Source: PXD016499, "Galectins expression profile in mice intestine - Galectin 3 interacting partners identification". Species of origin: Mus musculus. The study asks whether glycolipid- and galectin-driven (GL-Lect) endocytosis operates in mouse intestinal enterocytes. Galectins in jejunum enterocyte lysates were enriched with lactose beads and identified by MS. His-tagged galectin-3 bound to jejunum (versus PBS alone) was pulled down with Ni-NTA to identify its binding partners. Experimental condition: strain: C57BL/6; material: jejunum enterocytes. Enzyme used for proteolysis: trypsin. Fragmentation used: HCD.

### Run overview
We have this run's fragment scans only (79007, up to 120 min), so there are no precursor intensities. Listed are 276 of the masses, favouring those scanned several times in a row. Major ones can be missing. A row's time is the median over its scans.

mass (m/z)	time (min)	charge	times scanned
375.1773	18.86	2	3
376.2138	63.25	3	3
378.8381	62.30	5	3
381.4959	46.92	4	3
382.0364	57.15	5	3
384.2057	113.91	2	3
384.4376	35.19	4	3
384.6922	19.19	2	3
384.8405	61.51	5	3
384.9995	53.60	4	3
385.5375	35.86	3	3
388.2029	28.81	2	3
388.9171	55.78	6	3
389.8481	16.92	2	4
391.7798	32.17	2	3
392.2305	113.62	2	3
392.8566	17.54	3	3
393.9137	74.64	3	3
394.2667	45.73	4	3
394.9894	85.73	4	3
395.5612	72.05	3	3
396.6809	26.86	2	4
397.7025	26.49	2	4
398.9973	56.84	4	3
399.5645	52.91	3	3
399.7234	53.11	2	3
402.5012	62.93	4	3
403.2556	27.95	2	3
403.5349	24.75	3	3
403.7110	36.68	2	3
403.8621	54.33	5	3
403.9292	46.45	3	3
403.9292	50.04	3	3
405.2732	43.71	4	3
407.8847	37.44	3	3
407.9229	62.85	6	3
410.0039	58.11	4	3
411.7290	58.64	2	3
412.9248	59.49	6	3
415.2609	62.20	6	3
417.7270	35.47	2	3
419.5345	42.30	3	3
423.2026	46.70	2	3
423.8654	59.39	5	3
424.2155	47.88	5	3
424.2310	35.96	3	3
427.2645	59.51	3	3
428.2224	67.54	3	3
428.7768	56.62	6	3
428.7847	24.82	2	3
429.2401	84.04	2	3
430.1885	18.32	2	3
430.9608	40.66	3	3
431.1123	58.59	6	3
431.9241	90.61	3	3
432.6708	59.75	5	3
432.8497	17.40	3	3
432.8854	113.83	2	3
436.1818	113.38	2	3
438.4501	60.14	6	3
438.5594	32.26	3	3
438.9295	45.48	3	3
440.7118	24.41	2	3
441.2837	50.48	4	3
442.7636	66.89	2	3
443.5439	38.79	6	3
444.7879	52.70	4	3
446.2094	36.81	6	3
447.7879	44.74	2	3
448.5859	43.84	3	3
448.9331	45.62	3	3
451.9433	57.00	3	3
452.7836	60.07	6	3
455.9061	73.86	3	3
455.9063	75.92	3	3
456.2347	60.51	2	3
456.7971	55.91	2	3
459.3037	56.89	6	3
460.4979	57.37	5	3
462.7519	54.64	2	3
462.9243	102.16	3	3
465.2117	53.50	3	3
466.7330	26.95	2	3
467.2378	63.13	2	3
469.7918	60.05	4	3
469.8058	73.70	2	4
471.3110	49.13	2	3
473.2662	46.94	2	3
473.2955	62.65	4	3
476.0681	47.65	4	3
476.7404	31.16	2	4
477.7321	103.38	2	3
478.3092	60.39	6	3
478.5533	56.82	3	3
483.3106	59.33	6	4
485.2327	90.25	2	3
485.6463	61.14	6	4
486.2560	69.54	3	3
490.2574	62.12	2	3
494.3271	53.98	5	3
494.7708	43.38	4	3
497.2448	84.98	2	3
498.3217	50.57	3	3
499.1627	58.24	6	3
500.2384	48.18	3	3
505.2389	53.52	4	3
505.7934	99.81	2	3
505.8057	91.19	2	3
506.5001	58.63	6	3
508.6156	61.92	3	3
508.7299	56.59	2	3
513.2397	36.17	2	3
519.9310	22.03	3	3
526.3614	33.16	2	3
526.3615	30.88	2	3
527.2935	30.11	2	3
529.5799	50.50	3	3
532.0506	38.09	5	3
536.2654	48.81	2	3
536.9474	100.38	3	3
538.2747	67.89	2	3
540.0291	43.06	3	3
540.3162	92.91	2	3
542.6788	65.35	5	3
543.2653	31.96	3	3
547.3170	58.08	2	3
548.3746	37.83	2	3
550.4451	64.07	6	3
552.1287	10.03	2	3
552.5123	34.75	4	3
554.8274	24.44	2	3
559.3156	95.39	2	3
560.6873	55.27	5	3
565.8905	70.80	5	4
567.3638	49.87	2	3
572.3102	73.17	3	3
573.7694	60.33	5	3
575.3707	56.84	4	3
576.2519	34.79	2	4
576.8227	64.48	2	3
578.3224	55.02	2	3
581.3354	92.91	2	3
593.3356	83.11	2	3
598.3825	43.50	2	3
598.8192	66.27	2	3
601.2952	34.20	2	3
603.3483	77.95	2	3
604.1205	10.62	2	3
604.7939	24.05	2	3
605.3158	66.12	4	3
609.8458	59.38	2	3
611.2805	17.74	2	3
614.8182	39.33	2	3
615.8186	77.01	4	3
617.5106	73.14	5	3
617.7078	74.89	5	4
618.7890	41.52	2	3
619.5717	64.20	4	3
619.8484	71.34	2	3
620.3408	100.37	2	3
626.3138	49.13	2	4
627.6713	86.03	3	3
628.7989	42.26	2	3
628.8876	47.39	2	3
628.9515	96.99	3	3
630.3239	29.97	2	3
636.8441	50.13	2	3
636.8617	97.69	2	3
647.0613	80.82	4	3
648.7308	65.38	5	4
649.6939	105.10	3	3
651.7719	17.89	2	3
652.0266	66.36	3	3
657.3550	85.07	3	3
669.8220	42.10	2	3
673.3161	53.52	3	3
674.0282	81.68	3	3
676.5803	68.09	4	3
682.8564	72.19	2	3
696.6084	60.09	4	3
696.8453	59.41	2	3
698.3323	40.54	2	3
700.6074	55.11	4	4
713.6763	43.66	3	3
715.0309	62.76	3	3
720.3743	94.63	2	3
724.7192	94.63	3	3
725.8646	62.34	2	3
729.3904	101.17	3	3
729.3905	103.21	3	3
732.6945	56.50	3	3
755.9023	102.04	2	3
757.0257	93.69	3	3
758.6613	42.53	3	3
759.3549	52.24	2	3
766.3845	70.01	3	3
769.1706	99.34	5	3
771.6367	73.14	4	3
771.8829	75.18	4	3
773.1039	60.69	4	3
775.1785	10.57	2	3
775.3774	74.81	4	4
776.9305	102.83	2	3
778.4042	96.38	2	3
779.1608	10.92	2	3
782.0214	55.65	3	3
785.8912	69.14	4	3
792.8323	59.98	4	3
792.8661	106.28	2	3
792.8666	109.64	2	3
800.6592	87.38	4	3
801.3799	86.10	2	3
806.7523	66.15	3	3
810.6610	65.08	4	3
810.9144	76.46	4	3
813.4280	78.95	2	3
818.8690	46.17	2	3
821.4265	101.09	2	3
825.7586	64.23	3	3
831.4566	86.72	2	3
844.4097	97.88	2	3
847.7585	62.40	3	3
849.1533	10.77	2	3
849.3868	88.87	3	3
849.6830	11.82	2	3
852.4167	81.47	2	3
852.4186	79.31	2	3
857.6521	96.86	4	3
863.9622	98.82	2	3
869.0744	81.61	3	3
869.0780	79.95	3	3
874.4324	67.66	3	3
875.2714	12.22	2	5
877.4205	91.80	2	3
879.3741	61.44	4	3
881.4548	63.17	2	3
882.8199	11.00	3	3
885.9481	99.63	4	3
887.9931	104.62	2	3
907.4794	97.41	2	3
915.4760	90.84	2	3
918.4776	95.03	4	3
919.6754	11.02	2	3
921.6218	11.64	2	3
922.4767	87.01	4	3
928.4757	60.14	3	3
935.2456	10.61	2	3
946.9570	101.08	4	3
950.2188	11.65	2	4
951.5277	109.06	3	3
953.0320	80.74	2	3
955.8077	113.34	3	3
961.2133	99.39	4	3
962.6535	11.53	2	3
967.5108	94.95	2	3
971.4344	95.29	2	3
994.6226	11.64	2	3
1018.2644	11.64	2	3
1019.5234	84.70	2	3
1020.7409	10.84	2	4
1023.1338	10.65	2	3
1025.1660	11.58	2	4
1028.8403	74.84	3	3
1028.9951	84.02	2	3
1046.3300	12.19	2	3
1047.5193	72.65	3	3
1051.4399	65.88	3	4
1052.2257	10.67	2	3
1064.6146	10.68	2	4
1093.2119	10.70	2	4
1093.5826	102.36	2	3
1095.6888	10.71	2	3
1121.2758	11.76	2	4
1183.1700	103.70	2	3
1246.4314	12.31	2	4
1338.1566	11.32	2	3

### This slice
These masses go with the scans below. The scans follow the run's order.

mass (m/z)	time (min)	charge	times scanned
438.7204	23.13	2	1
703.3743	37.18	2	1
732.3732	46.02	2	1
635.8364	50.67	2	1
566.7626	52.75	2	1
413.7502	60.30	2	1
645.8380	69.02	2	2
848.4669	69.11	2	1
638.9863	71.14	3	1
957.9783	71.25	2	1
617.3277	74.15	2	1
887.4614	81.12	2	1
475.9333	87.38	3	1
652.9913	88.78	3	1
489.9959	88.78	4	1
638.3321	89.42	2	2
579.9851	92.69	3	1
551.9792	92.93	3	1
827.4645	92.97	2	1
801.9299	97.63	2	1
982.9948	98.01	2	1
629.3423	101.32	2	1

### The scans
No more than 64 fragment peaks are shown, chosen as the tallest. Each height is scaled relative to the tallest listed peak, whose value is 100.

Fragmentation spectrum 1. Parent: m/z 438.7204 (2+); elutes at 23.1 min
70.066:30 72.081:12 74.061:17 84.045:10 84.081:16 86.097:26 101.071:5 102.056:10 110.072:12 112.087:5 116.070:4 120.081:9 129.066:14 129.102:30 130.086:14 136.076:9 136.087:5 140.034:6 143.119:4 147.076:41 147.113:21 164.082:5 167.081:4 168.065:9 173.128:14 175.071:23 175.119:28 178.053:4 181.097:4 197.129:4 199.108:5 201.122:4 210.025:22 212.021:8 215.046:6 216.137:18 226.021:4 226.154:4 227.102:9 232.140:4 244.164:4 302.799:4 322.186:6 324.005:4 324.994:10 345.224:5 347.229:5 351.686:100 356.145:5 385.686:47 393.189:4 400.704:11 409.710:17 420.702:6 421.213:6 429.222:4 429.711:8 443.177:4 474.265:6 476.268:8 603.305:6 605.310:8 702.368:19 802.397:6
Peak annotations: {"y1": 147.113, "y3": 347.229, "y4": 476.268, "y5": 605.310, "y6": 702.368, "y6++": 351.686, "b2": 175.071, "y1-H2O": 129.102, "y1-NH3": 130.086, "a2": 147.076, "precursor-H2O++": 429.711, "int(PEE)": 356.145, "int(SPEE)": 443.177, "imm. P": 70.066, "imm. E-H2O": 84.045, "imm. K-NH3": 84.081, "imm. L/I": 86.097, "imm. E": 102.056}
Peptide call: SSPEESLK
Assignment confidence: near certain

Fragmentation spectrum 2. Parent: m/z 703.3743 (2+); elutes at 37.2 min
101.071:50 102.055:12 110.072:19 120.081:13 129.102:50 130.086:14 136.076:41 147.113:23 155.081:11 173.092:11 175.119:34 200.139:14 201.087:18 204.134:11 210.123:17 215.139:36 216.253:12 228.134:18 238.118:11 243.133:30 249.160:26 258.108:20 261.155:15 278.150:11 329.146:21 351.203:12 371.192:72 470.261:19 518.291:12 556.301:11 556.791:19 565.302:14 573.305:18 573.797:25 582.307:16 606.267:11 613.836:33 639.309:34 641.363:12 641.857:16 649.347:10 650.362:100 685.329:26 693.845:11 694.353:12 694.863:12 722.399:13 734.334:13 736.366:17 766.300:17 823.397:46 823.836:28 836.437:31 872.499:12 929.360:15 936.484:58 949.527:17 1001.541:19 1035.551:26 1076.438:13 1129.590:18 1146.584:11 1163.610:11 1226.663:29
Peak annotations: {"y1": 147.113, "y2": 261.155, "y4": 518.291, "y6": 736.366, "y7": 823.397, "y8": 936.484, "y9": 1035.551, "y10": 1163.610, "y10++": 582.307, "b2": 243.133, "b3": 371.192, "b4": 470.261, "y1-H2O": 129.102, "y1-NH3": 130.086, "y10-NH3": 1146.584, "y10-NH3++": 573.797, "a2": 215.139, "precursor-NH3++": 694.863, "imm. Q": 101.071, "imm. E": 102.055}
Peptide call: LEQVLSSMKENK
Assignment confidence: near certain

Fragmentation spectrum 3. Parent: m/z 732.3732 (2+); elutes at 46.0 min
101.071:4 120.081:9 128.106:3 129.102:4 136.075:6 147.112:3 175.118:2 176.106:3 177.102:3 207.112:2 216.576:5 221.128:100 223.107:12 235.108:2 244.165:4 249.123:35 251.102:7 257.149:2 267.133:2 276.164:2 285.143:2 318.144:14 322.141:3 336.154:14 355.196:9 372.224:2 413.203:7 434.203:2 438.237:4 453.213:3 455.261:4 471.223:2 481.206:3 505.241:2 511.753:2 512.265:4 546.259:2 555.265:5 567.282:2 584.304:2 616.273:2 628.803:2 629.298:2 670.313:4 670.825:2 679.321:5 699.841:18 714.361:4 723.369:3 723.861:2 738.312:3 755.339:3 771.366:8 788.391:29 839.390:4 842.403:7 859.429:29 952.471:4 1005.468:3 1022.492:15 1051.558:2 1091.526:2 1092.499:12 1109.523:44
Peak annotations: {"y1": 147.112, "y7": 839.390, "y8": 952.471, "b2": 285.143, "b3": 413.203, "b4": 512.265, "y1-H2O": 129.102, "b2-H2O": 267.133, "a1": 128.106, "a2": 257.149, "precursor-H2O++": 723.369, "precursor-NH3++": 723.861, "imm. Q": 101.071}
Peptide call: (+42.01)-LEQVLSSM(+15.99)KENK
Assignment confidence: long shot

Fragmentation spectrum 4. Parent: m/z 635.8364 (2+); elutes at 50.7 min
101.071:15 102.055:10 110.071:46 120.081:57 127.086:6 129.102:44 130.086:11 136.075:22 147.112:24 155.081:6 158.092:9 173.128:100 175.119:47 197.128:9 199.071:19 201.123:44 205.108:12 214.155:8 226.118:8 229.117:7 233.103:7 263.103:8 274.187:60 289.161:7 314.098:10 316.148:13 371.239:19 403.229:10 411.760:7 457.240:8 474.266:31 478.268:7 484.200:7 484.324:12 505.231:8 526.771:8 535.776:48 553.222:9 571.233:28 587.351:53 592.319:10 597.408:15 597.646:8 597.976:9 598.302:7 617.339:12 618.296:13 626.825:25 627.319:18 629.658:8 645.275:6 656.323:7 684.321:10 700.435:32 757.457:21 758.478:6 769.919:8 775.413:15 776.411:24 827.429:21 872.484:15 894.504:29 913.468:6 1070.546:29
Peak annotations: {"y1": 175.119, "y4": 474.266, "y5": 587.351, "y6": 700.435, "b5": 571.233, "b6": 684.321, "y1-NH3": 158.092, "y4-NH3": 457.240, "b5-H2O": 553.222, "a6": 656.323, "precursor-H2O++": 626.825, "precursor-NH3++": 627.319, "imm. E": 102.055}
Peptide call: (+42.01)-ENGIDIILADR
Assignment confidence: toss-up

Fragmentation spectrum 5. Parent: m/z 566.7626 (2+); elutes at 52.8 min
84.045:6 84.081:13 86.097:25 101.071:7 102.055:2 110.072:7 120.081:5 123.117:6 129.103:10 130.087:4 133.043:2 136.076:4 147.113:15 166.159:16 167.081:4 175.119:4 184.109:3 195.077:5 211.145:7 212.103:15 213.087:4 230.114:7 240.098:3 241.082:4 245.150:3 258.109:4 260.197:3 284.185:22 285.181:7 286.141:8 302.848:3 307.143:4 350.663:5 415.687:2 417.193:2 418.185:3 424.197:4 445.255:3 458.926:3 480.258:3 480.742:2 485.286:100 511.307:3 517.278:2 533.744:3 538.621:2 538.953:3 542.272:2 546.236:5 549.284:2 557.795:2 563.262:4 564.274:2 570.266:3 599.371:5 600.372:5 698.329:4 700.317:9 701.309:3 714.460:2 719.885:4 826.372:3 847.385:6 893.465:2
Peak annotations: {"y1": 147.113, "y2": 307.143, "y4": 563.262, "y5": 700.317, "y5++": 350.663, "y6": 847.385, "y6++": 424.197, "y7++": 480.742, "b3": 286.141, "b5": 570.266, "b6": 698.329, "y1-H2O": 129.103, "y1-NH3": 130.087, "y3-H2O": 417.193, "y4-NH3": 546.236, "y6-NH3++": 415.687, "a5": 542.272, "imm. Q-NH3": 84.045, "imm. K-NH3": 84.081, "imm. L/I": 86.097, "imm. Q": 101.071, "imm. H": 110.072, "imm. F": 120.081, "imm. C(cam)": 133.043}
Peptide call: GDIFHQQC(+57.02)K
Assignment confidence: near certain

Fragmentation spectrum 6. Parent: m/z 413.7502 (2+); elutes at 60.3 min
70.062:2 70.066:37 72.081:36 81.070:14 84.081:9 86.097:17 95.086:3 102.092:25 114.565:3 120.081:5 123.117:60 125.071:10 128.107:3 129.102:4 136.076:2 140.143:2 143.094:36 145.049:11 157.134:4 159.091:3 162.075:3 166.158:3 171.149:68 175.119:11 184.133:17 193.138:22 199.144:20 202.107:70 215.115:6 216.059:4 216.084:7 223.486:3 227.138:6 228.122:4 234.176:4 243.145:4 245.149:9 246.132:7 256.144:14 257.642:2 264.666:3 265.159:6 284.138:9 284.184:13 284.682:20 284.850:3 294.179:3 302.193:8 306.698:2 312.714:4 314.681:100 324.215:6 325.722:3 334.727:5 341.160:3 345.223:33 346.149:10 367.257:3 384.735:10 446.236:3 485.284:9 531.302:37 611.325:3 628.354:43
Peak annotations: {"y1": 175.119, "y3": 345.223, "y4": 531.302, "y5": 628.354, "y5++": 314.681, "b2": 199.144, "y4-NH3++": 257.642, "y5-NH3": 611.325, "a2": 171.149, "int(PW-CO)": 256.144, "int(PW)": 284.138, "int(PWG)": 341.160, "imm. P": 70.066, "imm. V": 72.081, "imm. L/I": 86.097, "imm. W": 159.091}
Peptide call: VVPWGIR
Assignment confidence: very likely

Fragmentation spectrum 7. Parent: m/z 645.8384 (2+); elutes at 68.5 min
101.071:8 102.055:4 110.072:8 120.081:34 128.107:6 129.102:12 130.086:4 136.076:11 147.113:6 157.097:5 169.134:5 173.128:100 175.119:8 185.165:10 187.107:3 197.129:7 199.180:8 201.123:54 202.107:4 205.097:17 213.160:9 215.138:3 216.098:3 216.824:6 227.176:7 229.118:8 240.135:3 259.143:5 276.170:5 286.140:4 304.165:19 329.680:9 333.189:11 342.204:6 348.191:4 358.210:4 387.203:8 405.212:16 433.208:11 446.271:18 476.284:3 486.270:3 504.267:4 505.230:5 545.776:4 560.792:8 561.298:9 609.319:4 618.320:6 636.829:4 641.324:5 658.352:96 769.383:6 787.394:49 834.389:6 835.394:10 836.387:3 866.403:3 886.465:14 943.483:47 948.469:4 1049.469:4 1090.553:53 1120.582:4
Peak annotations: -
Peptide call: no peptide assigned

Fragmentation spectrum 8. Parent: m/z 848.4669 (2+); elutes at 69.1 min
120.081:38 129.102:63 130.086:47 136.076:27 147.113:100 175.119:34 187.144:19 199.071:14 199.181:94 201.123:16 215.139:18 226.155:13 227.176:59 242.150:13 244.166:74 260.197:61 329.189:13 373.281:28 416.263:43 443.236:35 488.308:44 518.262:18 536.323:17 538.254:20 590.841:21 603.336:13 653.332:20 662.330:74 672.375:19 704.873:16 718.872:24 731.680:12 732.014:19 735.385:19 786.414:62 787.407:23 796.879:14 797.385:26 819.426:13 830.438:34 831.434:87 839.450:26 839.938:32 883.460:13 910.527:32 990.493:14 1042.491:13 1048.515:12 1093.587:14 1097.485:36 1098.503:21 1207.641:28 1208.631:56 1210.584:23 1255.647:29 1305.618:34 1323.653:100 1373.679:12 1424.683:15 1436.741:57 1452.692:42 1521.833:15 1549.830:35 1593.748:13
Peak annotations: {"y1": 147.113, "y2": 260.197, "y3": 373.281, "y4": 488.308, "y5": 603.336, "y8": 910.527, "y10++": 590.841, "y13++": 735.385, "b2": 227.176, "b6": 672.375, "b7": 786.414, "b8": 883.460, "b10": 1093.587, "b11": 1208.631, "b12": 1323.653, "b12++": 662.330, "b13": 1436.741, "b13++": 718.872, "b14": 1549.830, "y1-H2O": 129.102, "y1-NH3": 130.086, "b12-H2O++": 653.332, "a2": 199.181, "a14": 1521.833, "int(LS)": 201.123, "int(PPIDD)": 538.254}
Peptide call: LLSSDRNPPIDDLIK
Assignment confidence: near certain

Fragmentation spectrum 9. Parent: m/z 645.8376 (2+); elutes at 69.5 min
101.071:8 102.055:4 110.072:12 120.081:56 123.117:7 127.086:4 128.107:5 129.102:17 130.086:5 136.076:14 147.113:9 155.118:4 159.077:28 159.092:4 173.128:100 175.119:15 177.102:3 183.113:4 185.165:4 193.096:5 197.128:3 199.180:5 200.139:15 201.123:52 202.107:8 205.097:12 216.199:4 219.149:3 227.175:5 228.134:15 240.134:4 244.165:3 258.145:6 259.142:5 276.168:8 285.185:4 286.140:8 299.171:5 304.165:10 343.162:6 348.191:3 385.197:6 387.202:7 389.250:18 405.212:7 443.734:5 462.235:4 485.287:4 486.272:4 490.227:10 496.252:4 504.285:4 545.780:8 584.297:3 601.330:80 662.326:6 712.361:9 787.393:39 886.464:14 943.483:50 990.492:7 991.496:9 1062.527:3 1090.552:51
Peak annotations: {"y1": 175.119, "y2": 276.168, "y3": 389.250, "y5": 601.330, "y7": 886.464, "y7++": 443.734, "y8": 943.483, "y9": 1090.552, "y9++": 545.780, "b2": 201.123, "b3": 348.191, "b4": 405.212, "b5": 504.285, "b7": 787.393, "y2-NH3": 259.142, "y5-NH3": 584.297, "y6-H2O++": 385.197, "b2-H2O": 183.113, "b4-H2O": 387.202, "b5-H2O": 486.272, "a2": 173.128, "int(FG-CO)": 177.102, "int(FG)": 205.097, "int(VE(+57.02)-CO)": 258.145, "int(VE(+57.02))": 286.140, "int(VFG)": 304.165, "int(GVE(+57.02))": 343.162, "int(FGVE(+57.02))": 490.227, "imm. F": 120.081}
Peptide call: TVFGVE(+57.02)PDLTR
Assignment confidence: likely

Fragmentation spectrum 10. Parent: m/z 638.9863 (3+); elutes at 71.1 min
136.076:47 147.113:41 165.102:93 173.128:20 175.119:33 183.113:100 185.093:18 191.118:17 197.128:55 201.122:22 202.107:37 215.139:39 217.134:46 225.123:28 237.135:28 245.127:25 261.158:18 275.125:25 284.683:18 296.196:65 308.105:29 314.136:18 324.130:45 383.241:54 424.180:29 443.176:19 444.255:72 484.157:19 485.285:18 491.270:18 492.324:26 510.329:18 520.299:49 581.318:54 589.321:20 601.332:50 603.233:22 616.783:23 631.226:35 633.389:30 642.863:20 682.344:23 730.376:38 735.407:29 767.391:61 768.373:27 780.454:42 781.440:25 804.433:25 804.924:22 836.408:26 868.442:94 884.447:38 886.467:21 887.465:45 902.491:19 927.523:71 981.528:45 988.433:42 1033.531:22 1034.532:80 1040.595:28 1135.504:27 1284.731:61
Peak annotations: {"y1": 147.113, "y3": 383.241, "y4": 520.299, "y5": 633.389, "y6": 780.454, "y7": 927.523, "y8": 1040.595, "y10": 1284.731, "y10++": 642.863, "y13++": 804.433, "y14++": 884.447, "b2": 308.105, "b5": 631.226, "b8": 988.433, "b9": 1135.504, "a5": 603.233, "int(ADH)": 324.130}
Peptide call: FC(+57.02)ADHPFLFFIHHVK
Assignment confidence: near certain

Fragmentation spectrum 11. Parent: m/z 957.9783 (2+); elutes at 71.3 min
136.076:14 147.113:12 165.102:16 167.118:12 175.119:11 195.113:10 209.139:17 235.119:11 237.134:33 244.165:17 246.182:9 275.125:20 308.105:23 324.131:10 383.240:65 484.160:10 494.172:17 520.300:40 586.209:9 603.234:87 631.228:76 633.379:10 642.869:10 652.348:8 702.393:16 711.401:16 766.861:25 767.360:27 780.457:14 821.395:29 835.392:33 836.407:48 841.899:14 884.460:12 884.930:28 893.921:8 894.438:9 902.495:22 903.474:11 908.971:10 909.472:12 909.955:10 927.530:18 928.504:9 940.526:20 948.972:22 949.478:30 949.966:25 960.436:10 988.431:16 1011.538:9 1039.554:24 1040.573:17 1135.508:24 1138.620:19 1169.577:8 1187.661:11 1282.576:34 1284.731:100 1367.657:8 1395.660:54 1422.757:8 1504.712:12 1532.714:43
The same neutral mass as scan 10, at another charge and at about the same time. The peaks in common include that scan's y3, y4, y5, y6, y7, y10, y10++ and y14++.
Peak annotations: {"y1": 147.113, "y2": 246.182, "y3": 383.240, "y4": 520.300, "y5": 633.379, "y6": 780.457, "y7": 927.530, "y9": 1187.661, "y10": 1284.731, "y10++": 642.869, "y11++": 711.401, "y14++": 884.460, "b2": 308.105, "b4": 494.172, "b5": 631.228, "b8": 988.431, "b9": 1135.508, "b10": 1282.576, "b11": 1395.660, "b12": 1532.714, "b12++": 766.861, "b13++": 835.392, "b14++": 884.930, "a5": 603.234, "a8": 960.436, "a11": 1367.657, "precursor-H2O++": 948.972, "precursor-NH3++": 949.478, "int(HV-CO)": 209.139, "int(HP)": 235.119, "int(HV)": 237.134, "int(HH)": 275.125, "int(ADH)": 324.131, "int(C(+57.02)ADH)": 484.160, "int(PFLFF)": 652.348, "b12++ isotope": 767.360}
Peptide call: FC(+57.02)ADHPFLFFIHHVK
Assignment confidence: near certain

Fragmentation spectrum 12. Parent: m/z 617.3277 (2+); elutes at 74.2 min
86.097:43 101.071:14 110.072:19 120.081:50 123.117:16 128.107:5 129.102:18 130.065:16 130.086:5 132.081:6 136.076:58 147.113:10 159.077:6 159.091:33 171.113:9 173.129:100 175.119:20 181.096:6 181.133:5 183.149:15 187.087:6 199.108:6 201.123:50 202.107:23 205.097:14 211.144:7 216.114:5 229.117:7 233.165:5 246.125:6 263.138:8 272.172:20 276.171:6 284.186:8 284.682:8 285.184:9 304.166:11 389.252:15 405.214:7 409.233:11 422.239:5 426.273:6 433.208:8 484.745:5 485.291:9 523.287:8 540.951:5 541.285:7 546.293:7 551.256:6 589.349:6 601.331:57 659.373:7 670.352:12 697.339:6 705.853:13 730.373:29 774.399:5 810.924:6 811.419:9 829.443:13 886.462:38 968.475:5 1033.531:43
Peak annotations: {"y1": 175.119, "y2": 276.171, "y3": 389.252, "y5": 601.331, "y7": 829.443, "y8": 886.462, "y9": 1033.531, "b2": 201.123, "b4": 405.214, "b7": 730.373, "a2": 173.129, "int(FG)": 205.097, "int(VE)": 229.117, "int(VFG)": 304.166, "int(FGVE)": 433.208, "imm. L/I": 86.097, "imm. F": 120.081}
Peptide call: TVFGVEPDLTR
Assignment confidence: near certain

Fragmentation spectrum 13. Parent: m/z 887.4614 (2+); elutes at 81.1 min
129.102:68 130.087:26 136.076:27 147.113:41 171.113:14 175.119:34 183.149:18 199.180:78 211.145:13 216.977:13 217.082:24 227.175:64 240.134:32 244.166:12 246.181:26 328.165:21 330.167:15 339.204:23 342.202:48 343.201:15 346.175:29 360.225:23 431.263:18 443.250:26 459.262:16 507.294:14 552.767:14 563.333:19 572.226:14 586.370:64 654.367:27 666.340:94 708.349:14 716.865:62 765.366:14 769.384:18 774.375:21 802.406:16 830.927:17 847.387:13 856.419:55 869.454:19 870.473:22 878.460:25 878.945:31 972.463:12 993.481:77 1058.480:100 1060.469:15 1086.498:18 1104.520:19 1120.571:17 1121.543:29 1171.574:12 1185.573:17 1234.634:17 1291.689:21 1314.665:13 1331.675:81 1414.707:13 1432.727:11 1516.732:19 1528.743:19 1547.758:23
Peak annotations: {"y1": 147.113, "y2": 246.181, "y3": 360.225, "y4": 507.294, "y5": 654.367, "y6": 769.384, "y7": 856.419, "y8": 993.481, "y9": 1121.543, "y10": 1234.634, "y11": 1331.675, "y11++": 666.340, "y12": 1432.727, "y12++": 716.865, "y13": 1547.758, "y13++": 774.375, "y14++": 830.927, "b2": 227.175, "b3": 342.202, "b4": 443.250, "b10": 1120.571, "b12": 1414.707, "b13": 1528.743, "y1-H2O": 129.102, "y1-NH3": 130.087, "y3-NH3": 343.201, "y9-NH3": 1104.520, "y9-NH3++": 552.767, "y11-NH3": 1314.665, "y12-NH3++": 708.349, "y13-H2O++": 765.366, "a2": 199.180, "precursor-H2O++": 878.460, "precursor-NH3++": 878.945, "int(PL-CO)": 183.149, "int(PL)": 211.145, "int(DT)": 217.082, "int(LDT)": 330.167, "int(PLQ)": 339.204}
Peptide call: ILDTPLQHSDFFNVK
Assignment confidence: near certain

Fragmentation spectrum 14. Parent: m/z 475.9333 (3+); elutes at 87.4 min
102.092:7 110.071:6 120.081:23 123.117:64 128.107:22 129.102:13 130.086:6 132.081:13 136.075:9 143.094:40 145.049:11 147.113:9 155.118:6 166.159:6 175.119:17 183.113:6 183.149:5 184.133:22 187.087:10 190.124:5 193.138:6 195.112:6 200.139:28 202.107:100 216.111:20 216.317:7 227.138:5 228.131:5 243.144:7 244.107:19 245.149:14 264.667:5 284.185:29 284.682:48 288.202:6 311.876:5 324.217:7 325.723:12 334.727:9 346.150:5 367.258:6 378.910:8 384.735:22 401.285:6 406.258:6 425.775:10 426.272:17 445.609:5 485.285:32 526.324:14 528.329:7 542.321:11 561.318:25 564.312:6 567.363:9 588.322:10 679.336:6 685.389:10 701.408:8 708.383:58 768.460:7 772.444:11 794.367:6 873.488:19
Peak annotations: {"y1": 175.119, "y2": 288.202, "y4": 588.322, "y5": 701.408, "y6": 772.444, "y7": 873.488, "y9++": 542.321, "b2": 228.131, "y8-NH3++": 485.285, "a2": 200.139, "imm. H": 110.071, "imm. Y": 136.075}
Peptide call: NIDPLTALHYLR
Assignment confidence: near certain

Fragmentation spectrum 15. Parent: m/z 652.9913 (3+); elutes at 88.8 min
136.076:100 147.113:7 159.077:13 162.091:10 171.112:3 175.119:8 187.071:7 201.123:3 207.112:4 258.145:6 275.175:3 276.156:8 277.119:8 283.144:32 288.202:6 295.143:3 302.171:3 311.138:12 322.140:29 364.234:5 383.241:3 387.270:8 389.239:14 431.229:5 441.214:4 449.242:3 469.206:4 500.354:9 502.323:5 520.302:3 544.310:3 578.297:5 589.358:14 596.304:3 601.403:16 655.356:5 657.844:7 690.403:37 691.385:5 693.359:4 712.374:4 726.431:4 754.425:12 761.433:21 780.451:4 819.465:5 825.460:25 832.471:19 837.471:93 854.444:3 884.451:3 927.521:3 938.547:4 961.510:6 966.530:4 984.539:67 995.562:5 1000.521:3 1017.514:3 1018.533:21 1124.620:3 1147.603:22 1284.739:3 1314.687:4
Peak annotations: {"y1": 147.113, "y3": 383.241, "y4": 520.302, "y6": 780.451, "y7": 927.521, "y10": 1284.739, "y14++": 884.451, "a1": 162.091}
Peptide call: (+42.01)-FC(+57.02)ADHPFLFFIHHVK
Assignment confidence: toss-up

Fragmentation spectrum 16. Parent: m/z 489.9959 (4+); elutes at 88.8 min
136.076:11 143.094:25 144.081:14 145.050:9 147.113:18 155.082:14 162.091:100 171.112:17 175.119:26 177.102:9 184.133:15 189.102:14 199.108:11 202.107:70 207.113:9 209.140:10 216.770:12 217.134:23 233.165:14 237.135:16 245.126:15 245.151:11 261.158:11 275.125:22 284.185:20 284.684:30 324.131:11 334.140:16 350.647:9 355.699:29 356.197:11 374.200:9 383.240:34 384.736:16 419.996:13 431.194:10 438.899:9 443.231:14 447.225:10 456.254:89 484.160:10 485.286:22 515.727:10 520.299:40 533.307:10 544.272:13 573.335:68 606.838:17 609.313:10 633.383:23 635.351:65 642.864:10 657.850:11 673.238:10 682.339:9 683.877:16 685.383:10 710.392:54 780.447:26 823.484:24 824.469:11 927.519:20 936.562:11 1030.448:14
Relative to scan 11, this peptide measures about 42.01 Da heavier. Shared peaks include scan 11's y1, y3, y4, y5, y6, y7 and y10++. Moved by the same mass: that scan's b5 to 673.238, b8 to 1030.448.
Peak annotations: {"y1": 147.113, "y3": 383.240, "y4": 520.299, "y5": 633.383, "y6": 780.447, "y7": 927.519, "y10++": 642.864, "b5": 673.238, "b8": 1030.448, "b8++": 515.727, "a1": 162.091, "int(ADH)": 324.131, "int(C(+57.02)ADH)": 484.160}
Peptide call: (+42.01)-FC(+57.02)ADHPFLFFIHHVK
Assignment confidence: very likely

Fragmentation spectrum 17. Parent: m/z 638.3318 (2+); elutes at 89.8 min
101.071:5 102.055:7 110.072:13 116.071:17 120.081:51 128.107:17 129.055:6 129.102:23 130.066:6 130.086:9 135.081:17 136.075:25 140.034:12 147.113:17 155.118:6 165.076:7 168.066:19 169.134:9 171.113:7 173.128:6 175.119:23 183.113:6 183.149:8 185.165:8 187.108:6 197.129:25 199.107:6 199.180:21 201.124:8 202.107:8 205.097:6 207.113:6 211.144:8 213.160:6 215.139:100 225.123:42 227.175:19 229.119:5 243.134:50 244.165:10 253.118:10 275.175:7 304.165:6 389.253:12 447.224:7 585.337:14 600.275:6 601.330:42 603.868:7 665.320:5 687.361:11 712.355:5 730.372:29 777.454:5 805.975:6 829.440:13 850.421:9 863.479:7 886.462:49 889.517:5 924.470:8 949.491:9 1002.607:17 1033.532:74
Compared with scan 12, the neutral mass is about 42.01 Da heavier. The peaks in common include scan 12's y1, y3, y5, y7, y8 and y9. Shifted by that mass: that scan's b2 to 243.134, b4 to 447.224.
Peak annotations: {"y1": 175.119, "y3": 389.253, "y5": 601.330, "y6": 730.372, "y7": 829.440, "y8": 886.462, "y9": 1033.532, "b2": 243.134, "b4": 447.224, "y6-H2O": 712.355, "b2-H2O": 225.123, "a1": 116.071, "a2": 215.139, "int(VE-CO)": 201.124, "int(FG)": 205.097, "int(VE)": 229.119, "int(VFG)": 304.165, "imm. E": 102.055, "imm. F": 120.081}
Peptide call: (+42.01)-TVFGVEPDLTR
Assignment confidence: likely

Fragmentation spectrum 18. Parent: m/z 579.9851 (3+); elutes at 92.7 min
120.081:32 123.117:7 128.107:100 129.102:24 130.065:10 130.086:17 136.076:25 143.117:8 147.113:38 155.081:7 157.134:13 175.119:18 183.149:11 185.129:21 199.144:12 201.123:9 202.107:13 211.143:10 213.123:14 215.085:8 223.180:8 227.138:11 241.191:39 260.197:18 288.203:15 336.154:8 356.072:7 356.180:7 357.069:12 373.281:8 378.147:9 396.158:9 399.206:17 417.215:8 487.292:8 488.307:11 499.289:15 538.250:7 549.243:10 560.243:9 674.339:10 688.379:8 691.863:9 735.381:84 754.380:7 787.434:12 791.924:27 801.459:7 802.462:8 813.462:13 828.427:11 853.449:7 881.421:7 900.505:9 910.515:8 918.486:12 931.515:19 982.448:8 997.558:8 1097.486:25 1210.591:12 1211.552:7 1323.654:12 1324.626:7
Compared with scan 8, the neutral mass is about 42.01 Da heavier. Recurring here: scan 8's y1, y2, y3, y4, y8 and y13++. Shifted by that mass: scan 8's b7 to 828.427.
Peak annotations: {"y1": 147.113, "y2": 260.197, "y3": 373.281, "y4": 488.307, "y7": 813.462, "y8": 910.515, "y12++": 691.863, "y13++": 735.381, "y14++": 791.924, "b7": 828.427, "y1-H2O": 129.102, "y1-NH3": 130.086, "a1": 128.107, "a2": 241.191, "int(PI-CO)": 183.149, "int(LS)": 201.123, "int(PI)": 211.143, "int(PPIDD)": 538.250}
Peptide call: (+42.01)-LLSSDRNPPIDDLIK
Assignment confidence: very likely

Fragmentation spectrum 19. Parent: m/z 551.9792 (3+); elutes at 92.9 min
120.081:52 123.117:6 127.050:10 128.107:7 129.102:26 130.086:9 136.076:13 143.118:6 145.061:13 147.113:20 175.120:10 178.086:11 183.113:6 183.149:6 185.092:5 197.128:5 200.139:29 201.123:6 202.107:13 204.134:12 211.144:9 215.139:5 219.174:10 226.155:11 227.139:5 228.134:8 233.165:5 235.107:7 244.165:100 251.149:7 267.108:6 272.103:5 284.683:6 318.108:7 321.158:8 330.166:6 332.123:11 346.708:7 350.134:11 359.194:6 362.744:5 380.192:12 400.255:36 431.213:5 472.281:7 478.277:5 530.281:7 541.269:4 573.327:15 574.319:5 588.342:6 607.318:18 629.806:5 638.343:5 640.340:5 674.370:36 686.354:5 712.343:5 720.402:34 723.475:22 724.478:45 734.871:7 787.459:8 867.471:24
Peak annotations: {"y1": 147.113, "y2": 244.165, "y3": 359.194, "y4": 472.281, "y5": 573.327, "y6": 674.370, "y7": 787.459, "b2": 228.134, "b4": 478.277, "b5": 607.318, "b6": 720.402, "b7": 867.471, "y1-H2O": 129.102, "y1-NH3": 130.086, "y2-H2O": 226.155, "y2-NH3": 227.139, "a2": 200.139, "int(LT-H2O)": 197.128, "int(LT)": 215.139, "int(IH)": 251.149, "int(HE)": 267.108, "int(TLD)": 330.166, "int(IHE)": 380.192, "int(TTLD)": 431.213, "imm. F": 120.081}
Peptide call: NIIHELFLTTLDPK
Assignment confidence: near certain

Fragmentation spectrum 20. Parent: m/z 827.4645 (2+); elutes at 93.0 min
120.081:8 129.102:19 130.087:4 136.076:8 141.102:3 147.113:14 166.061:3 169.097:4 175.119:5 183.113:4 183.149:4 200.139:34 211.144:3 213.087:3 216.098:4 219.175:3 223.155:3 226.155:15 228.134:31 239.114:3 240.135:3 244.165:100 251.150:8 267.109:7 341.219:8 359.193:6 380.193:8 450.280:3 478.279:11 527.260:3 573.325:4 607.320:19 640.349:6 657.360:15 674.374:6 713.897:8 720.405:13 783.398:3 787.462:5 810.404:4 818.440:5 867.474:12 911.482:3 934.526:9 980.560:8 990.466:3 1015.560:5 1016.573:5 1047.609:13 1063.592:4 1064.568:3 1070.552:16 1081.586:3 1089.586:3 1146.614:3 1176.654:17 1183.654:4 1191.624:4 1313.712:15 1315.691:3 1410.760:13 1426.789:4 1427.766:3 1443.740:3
Same neutral mass as scan 19, in a different charge state and at about the same time. The peaks in common include that scan's b6, b7, y1, y2, y3, y5, y6 and y7.
Peak annotations: {"y1": 147.113, "y2": 244.165, "y3": 359.193, "y5": 573.325, "y6": 674.374, "y7": 787.462, "y8": 934.526, "y9": 1047.609, "y10": 1176.654, "y11": 1313.712, "y11++": 657.360, "y12": 1426.789, "y12++": 713.897, "b2": 228.134, "b3": 341.219, "b4": 478.279, "b5": 607.320, "b6": 720.405, "b7": 867.474, "b8": 980.560, "b12": 1410.760, "y1-H2O": 129.102, "y1-NH3": 130.087, "y2-H2O": 226.155, "b9-H2O": 1063.592, "a2": 200.139, "a4": 450.280, "int(DP)": 213.087, "int(IH-CO)": 223.155, "int(HE-CO)": 239.114, "int(IH)": 251.150, "int(HE)": 267.109, "int(IHE)": 380.193, "int(HELF)": 527.260, "imm. F": 120.081}
Peptide call: NIIHELFLTTLDPK
Assignment confidence: near certain

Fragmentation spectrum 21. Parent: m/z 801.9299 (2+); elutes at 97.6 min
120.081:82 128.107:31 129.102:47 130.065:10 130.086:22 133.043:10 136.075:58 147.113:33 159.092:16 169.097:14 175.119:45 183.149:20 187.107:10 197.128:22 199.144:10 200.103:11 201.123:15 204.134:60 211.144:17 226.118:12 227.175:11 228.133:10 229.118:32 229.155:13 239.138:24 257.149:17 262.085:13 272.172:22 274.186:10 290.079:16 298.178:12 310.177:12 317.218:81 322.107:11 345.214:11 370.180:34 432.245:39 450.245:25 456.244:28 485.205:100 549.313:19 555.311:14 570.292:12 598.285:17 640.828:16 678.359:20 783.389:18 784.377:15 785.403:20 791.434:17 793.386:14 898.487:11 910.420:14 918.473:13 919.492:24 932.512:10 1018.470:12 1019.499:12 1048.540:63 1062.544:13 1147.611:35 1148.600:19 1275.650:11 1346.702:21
Peak annotations: {"y1": 175.119, "y3": 450.245, "y4": 549.313, "y5": 678.359, "y6": 791.434, "y7": 919.492, "y8": 1048.540, "y9": 1147.611, "y11": 1346.702, "b2": 257.149, "b4": 456.244, "b5": 555.311, "b2-H2O": 239.138, "b3-H2O": 310.177, "a1": 128.107, "a2": 229.155, "imm. F": 120.081}
Peptide call: (+42.01)-LTAQVEQLEVFQR
Assignment confidence: very likely

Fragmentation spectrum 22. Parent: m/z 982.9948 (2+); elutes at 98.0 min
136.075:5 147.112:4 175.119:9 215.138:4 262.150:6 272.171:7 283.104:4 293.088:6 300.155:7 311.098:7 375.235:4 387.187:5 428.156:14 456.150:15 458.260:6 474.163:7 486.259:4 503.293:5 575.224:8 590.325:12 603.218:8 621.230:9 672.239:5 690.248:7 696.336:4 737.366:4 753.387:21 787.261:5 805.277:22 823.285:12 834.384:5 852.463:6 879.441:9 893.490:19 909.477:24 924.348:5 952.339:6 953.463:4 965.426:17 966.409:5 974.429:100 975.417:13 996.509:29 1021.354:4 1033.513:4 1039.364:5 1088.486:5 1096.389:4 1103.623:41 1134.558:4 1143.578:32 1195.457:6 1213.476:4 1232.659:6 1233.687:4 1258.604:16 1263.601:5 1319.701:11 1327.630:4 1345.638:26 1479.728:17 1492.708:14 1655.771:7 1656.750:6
Peak annotations: {"y1": 175.119, "y2": 272.171, "y7": 893.490, "y9": 1103.623, "y10": 1232.659, "y11": 1319.701, "y12": 1479.728, "b2": 215.138, "b4": 387.187, "b5": 486.259, "a5": 458.260, "imm. Y": 136.075}
Peptide call: LTDGVC(+57.02)SEPLPFTYLPR
Assignment confidence: near certain

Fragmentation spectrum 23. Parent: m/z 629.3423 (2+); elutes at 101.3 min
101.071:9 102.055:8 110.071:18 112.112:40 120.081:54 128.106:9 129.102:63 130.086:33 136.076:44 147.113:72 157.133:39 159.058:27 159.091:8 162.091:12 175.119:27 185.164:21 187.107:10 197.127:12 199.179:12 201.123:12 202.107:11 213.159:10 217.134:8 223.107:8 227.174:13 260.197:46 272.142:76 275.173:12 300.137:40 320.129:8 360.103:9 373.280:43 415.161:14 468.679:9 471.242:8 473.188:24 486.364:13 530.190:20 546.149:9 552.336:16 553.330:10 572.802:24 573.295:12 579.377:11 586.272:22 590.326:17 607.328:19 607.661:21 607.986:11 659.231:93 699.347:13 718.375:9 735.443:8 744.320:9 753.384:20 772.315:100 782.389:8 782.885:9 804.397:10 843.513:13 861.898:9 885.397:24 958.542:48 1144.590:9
Peak annotations: {"y1": 147.113, "y2": 260.197, "y3": 373.280, "y4": 486.364, "y7": 843.513, "y8": 958.542, "b2": 300.137, "b3": 415.161, "b4": 530.190, "b5": 659.231, "b6": 772.315, "b7": 885.397, "y1-H2O": 129.102, "y1-NH3": 130.086, "a1": 112.112, "a2": 272.142, "a6": 744.320, "int(LI-CO)": 199.179, "int(LI)": 227.174, "int(DDE)": 360.103, "int(DELI)": 471.242, "int(DDEL)": 473.188, "imm. E": 102.055}
Peptide call: (+26.02)-IC(+57.02)DDELILIK
Assignment confidence: very likely

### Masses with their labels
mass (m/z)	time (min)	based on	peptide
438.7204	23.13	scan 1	SSPEESLK
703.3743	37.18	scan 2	LEQVLSSMKENK
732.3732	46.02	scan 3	(+42.01)-LEQVLSSM(+15.99)KENK (only a guess)
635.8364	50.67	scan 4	(+42.01)-ENGIDIILADR (only a guess)
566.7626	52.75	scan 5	GDIFHQQC(+57.02)K
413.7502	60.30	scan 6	VVPWGIR
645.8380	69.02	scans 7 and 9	TVFGVE(+57.02)PDLTR (uncertain)
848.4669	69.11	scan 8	LLSSDRNPPIDDLIK
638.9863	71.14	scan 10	FC(+57.02)ADHPFLFFIHHVK
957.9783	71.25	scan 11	FC(+57.02)ADHPFLFFIHHVK
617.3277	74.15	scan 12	TVFGVEPDLTR
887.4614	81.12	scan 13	ILDTPLQHSDFFNVK
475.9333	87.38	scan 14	NIDPLTALHYLR
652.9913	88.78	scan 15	(+42.01)-FC(+57.02)ADHPFLFFIHHVK (only a guess)
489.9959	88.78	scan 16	(+42.01)-FC(+57.02)ADHPFLFFIHHVK
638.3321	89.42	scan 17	(+42.01)-TVFGVEPDLTR (uncertain)
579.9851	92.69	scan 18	(+42.01)-LLSSDRNPPIDDLIK
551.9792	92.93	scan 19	NIIHELFLTTLDPK
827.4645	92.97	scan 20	NIIHELFLTTLDPK
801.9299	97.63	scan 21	(+42.01)-LTAQVEQLEVFQR
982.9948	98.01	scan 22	LTDGVC(+57.02)SEPLPFTYLPR
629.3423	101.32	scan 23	(+26.02)-IC(+57.02)DDELILIK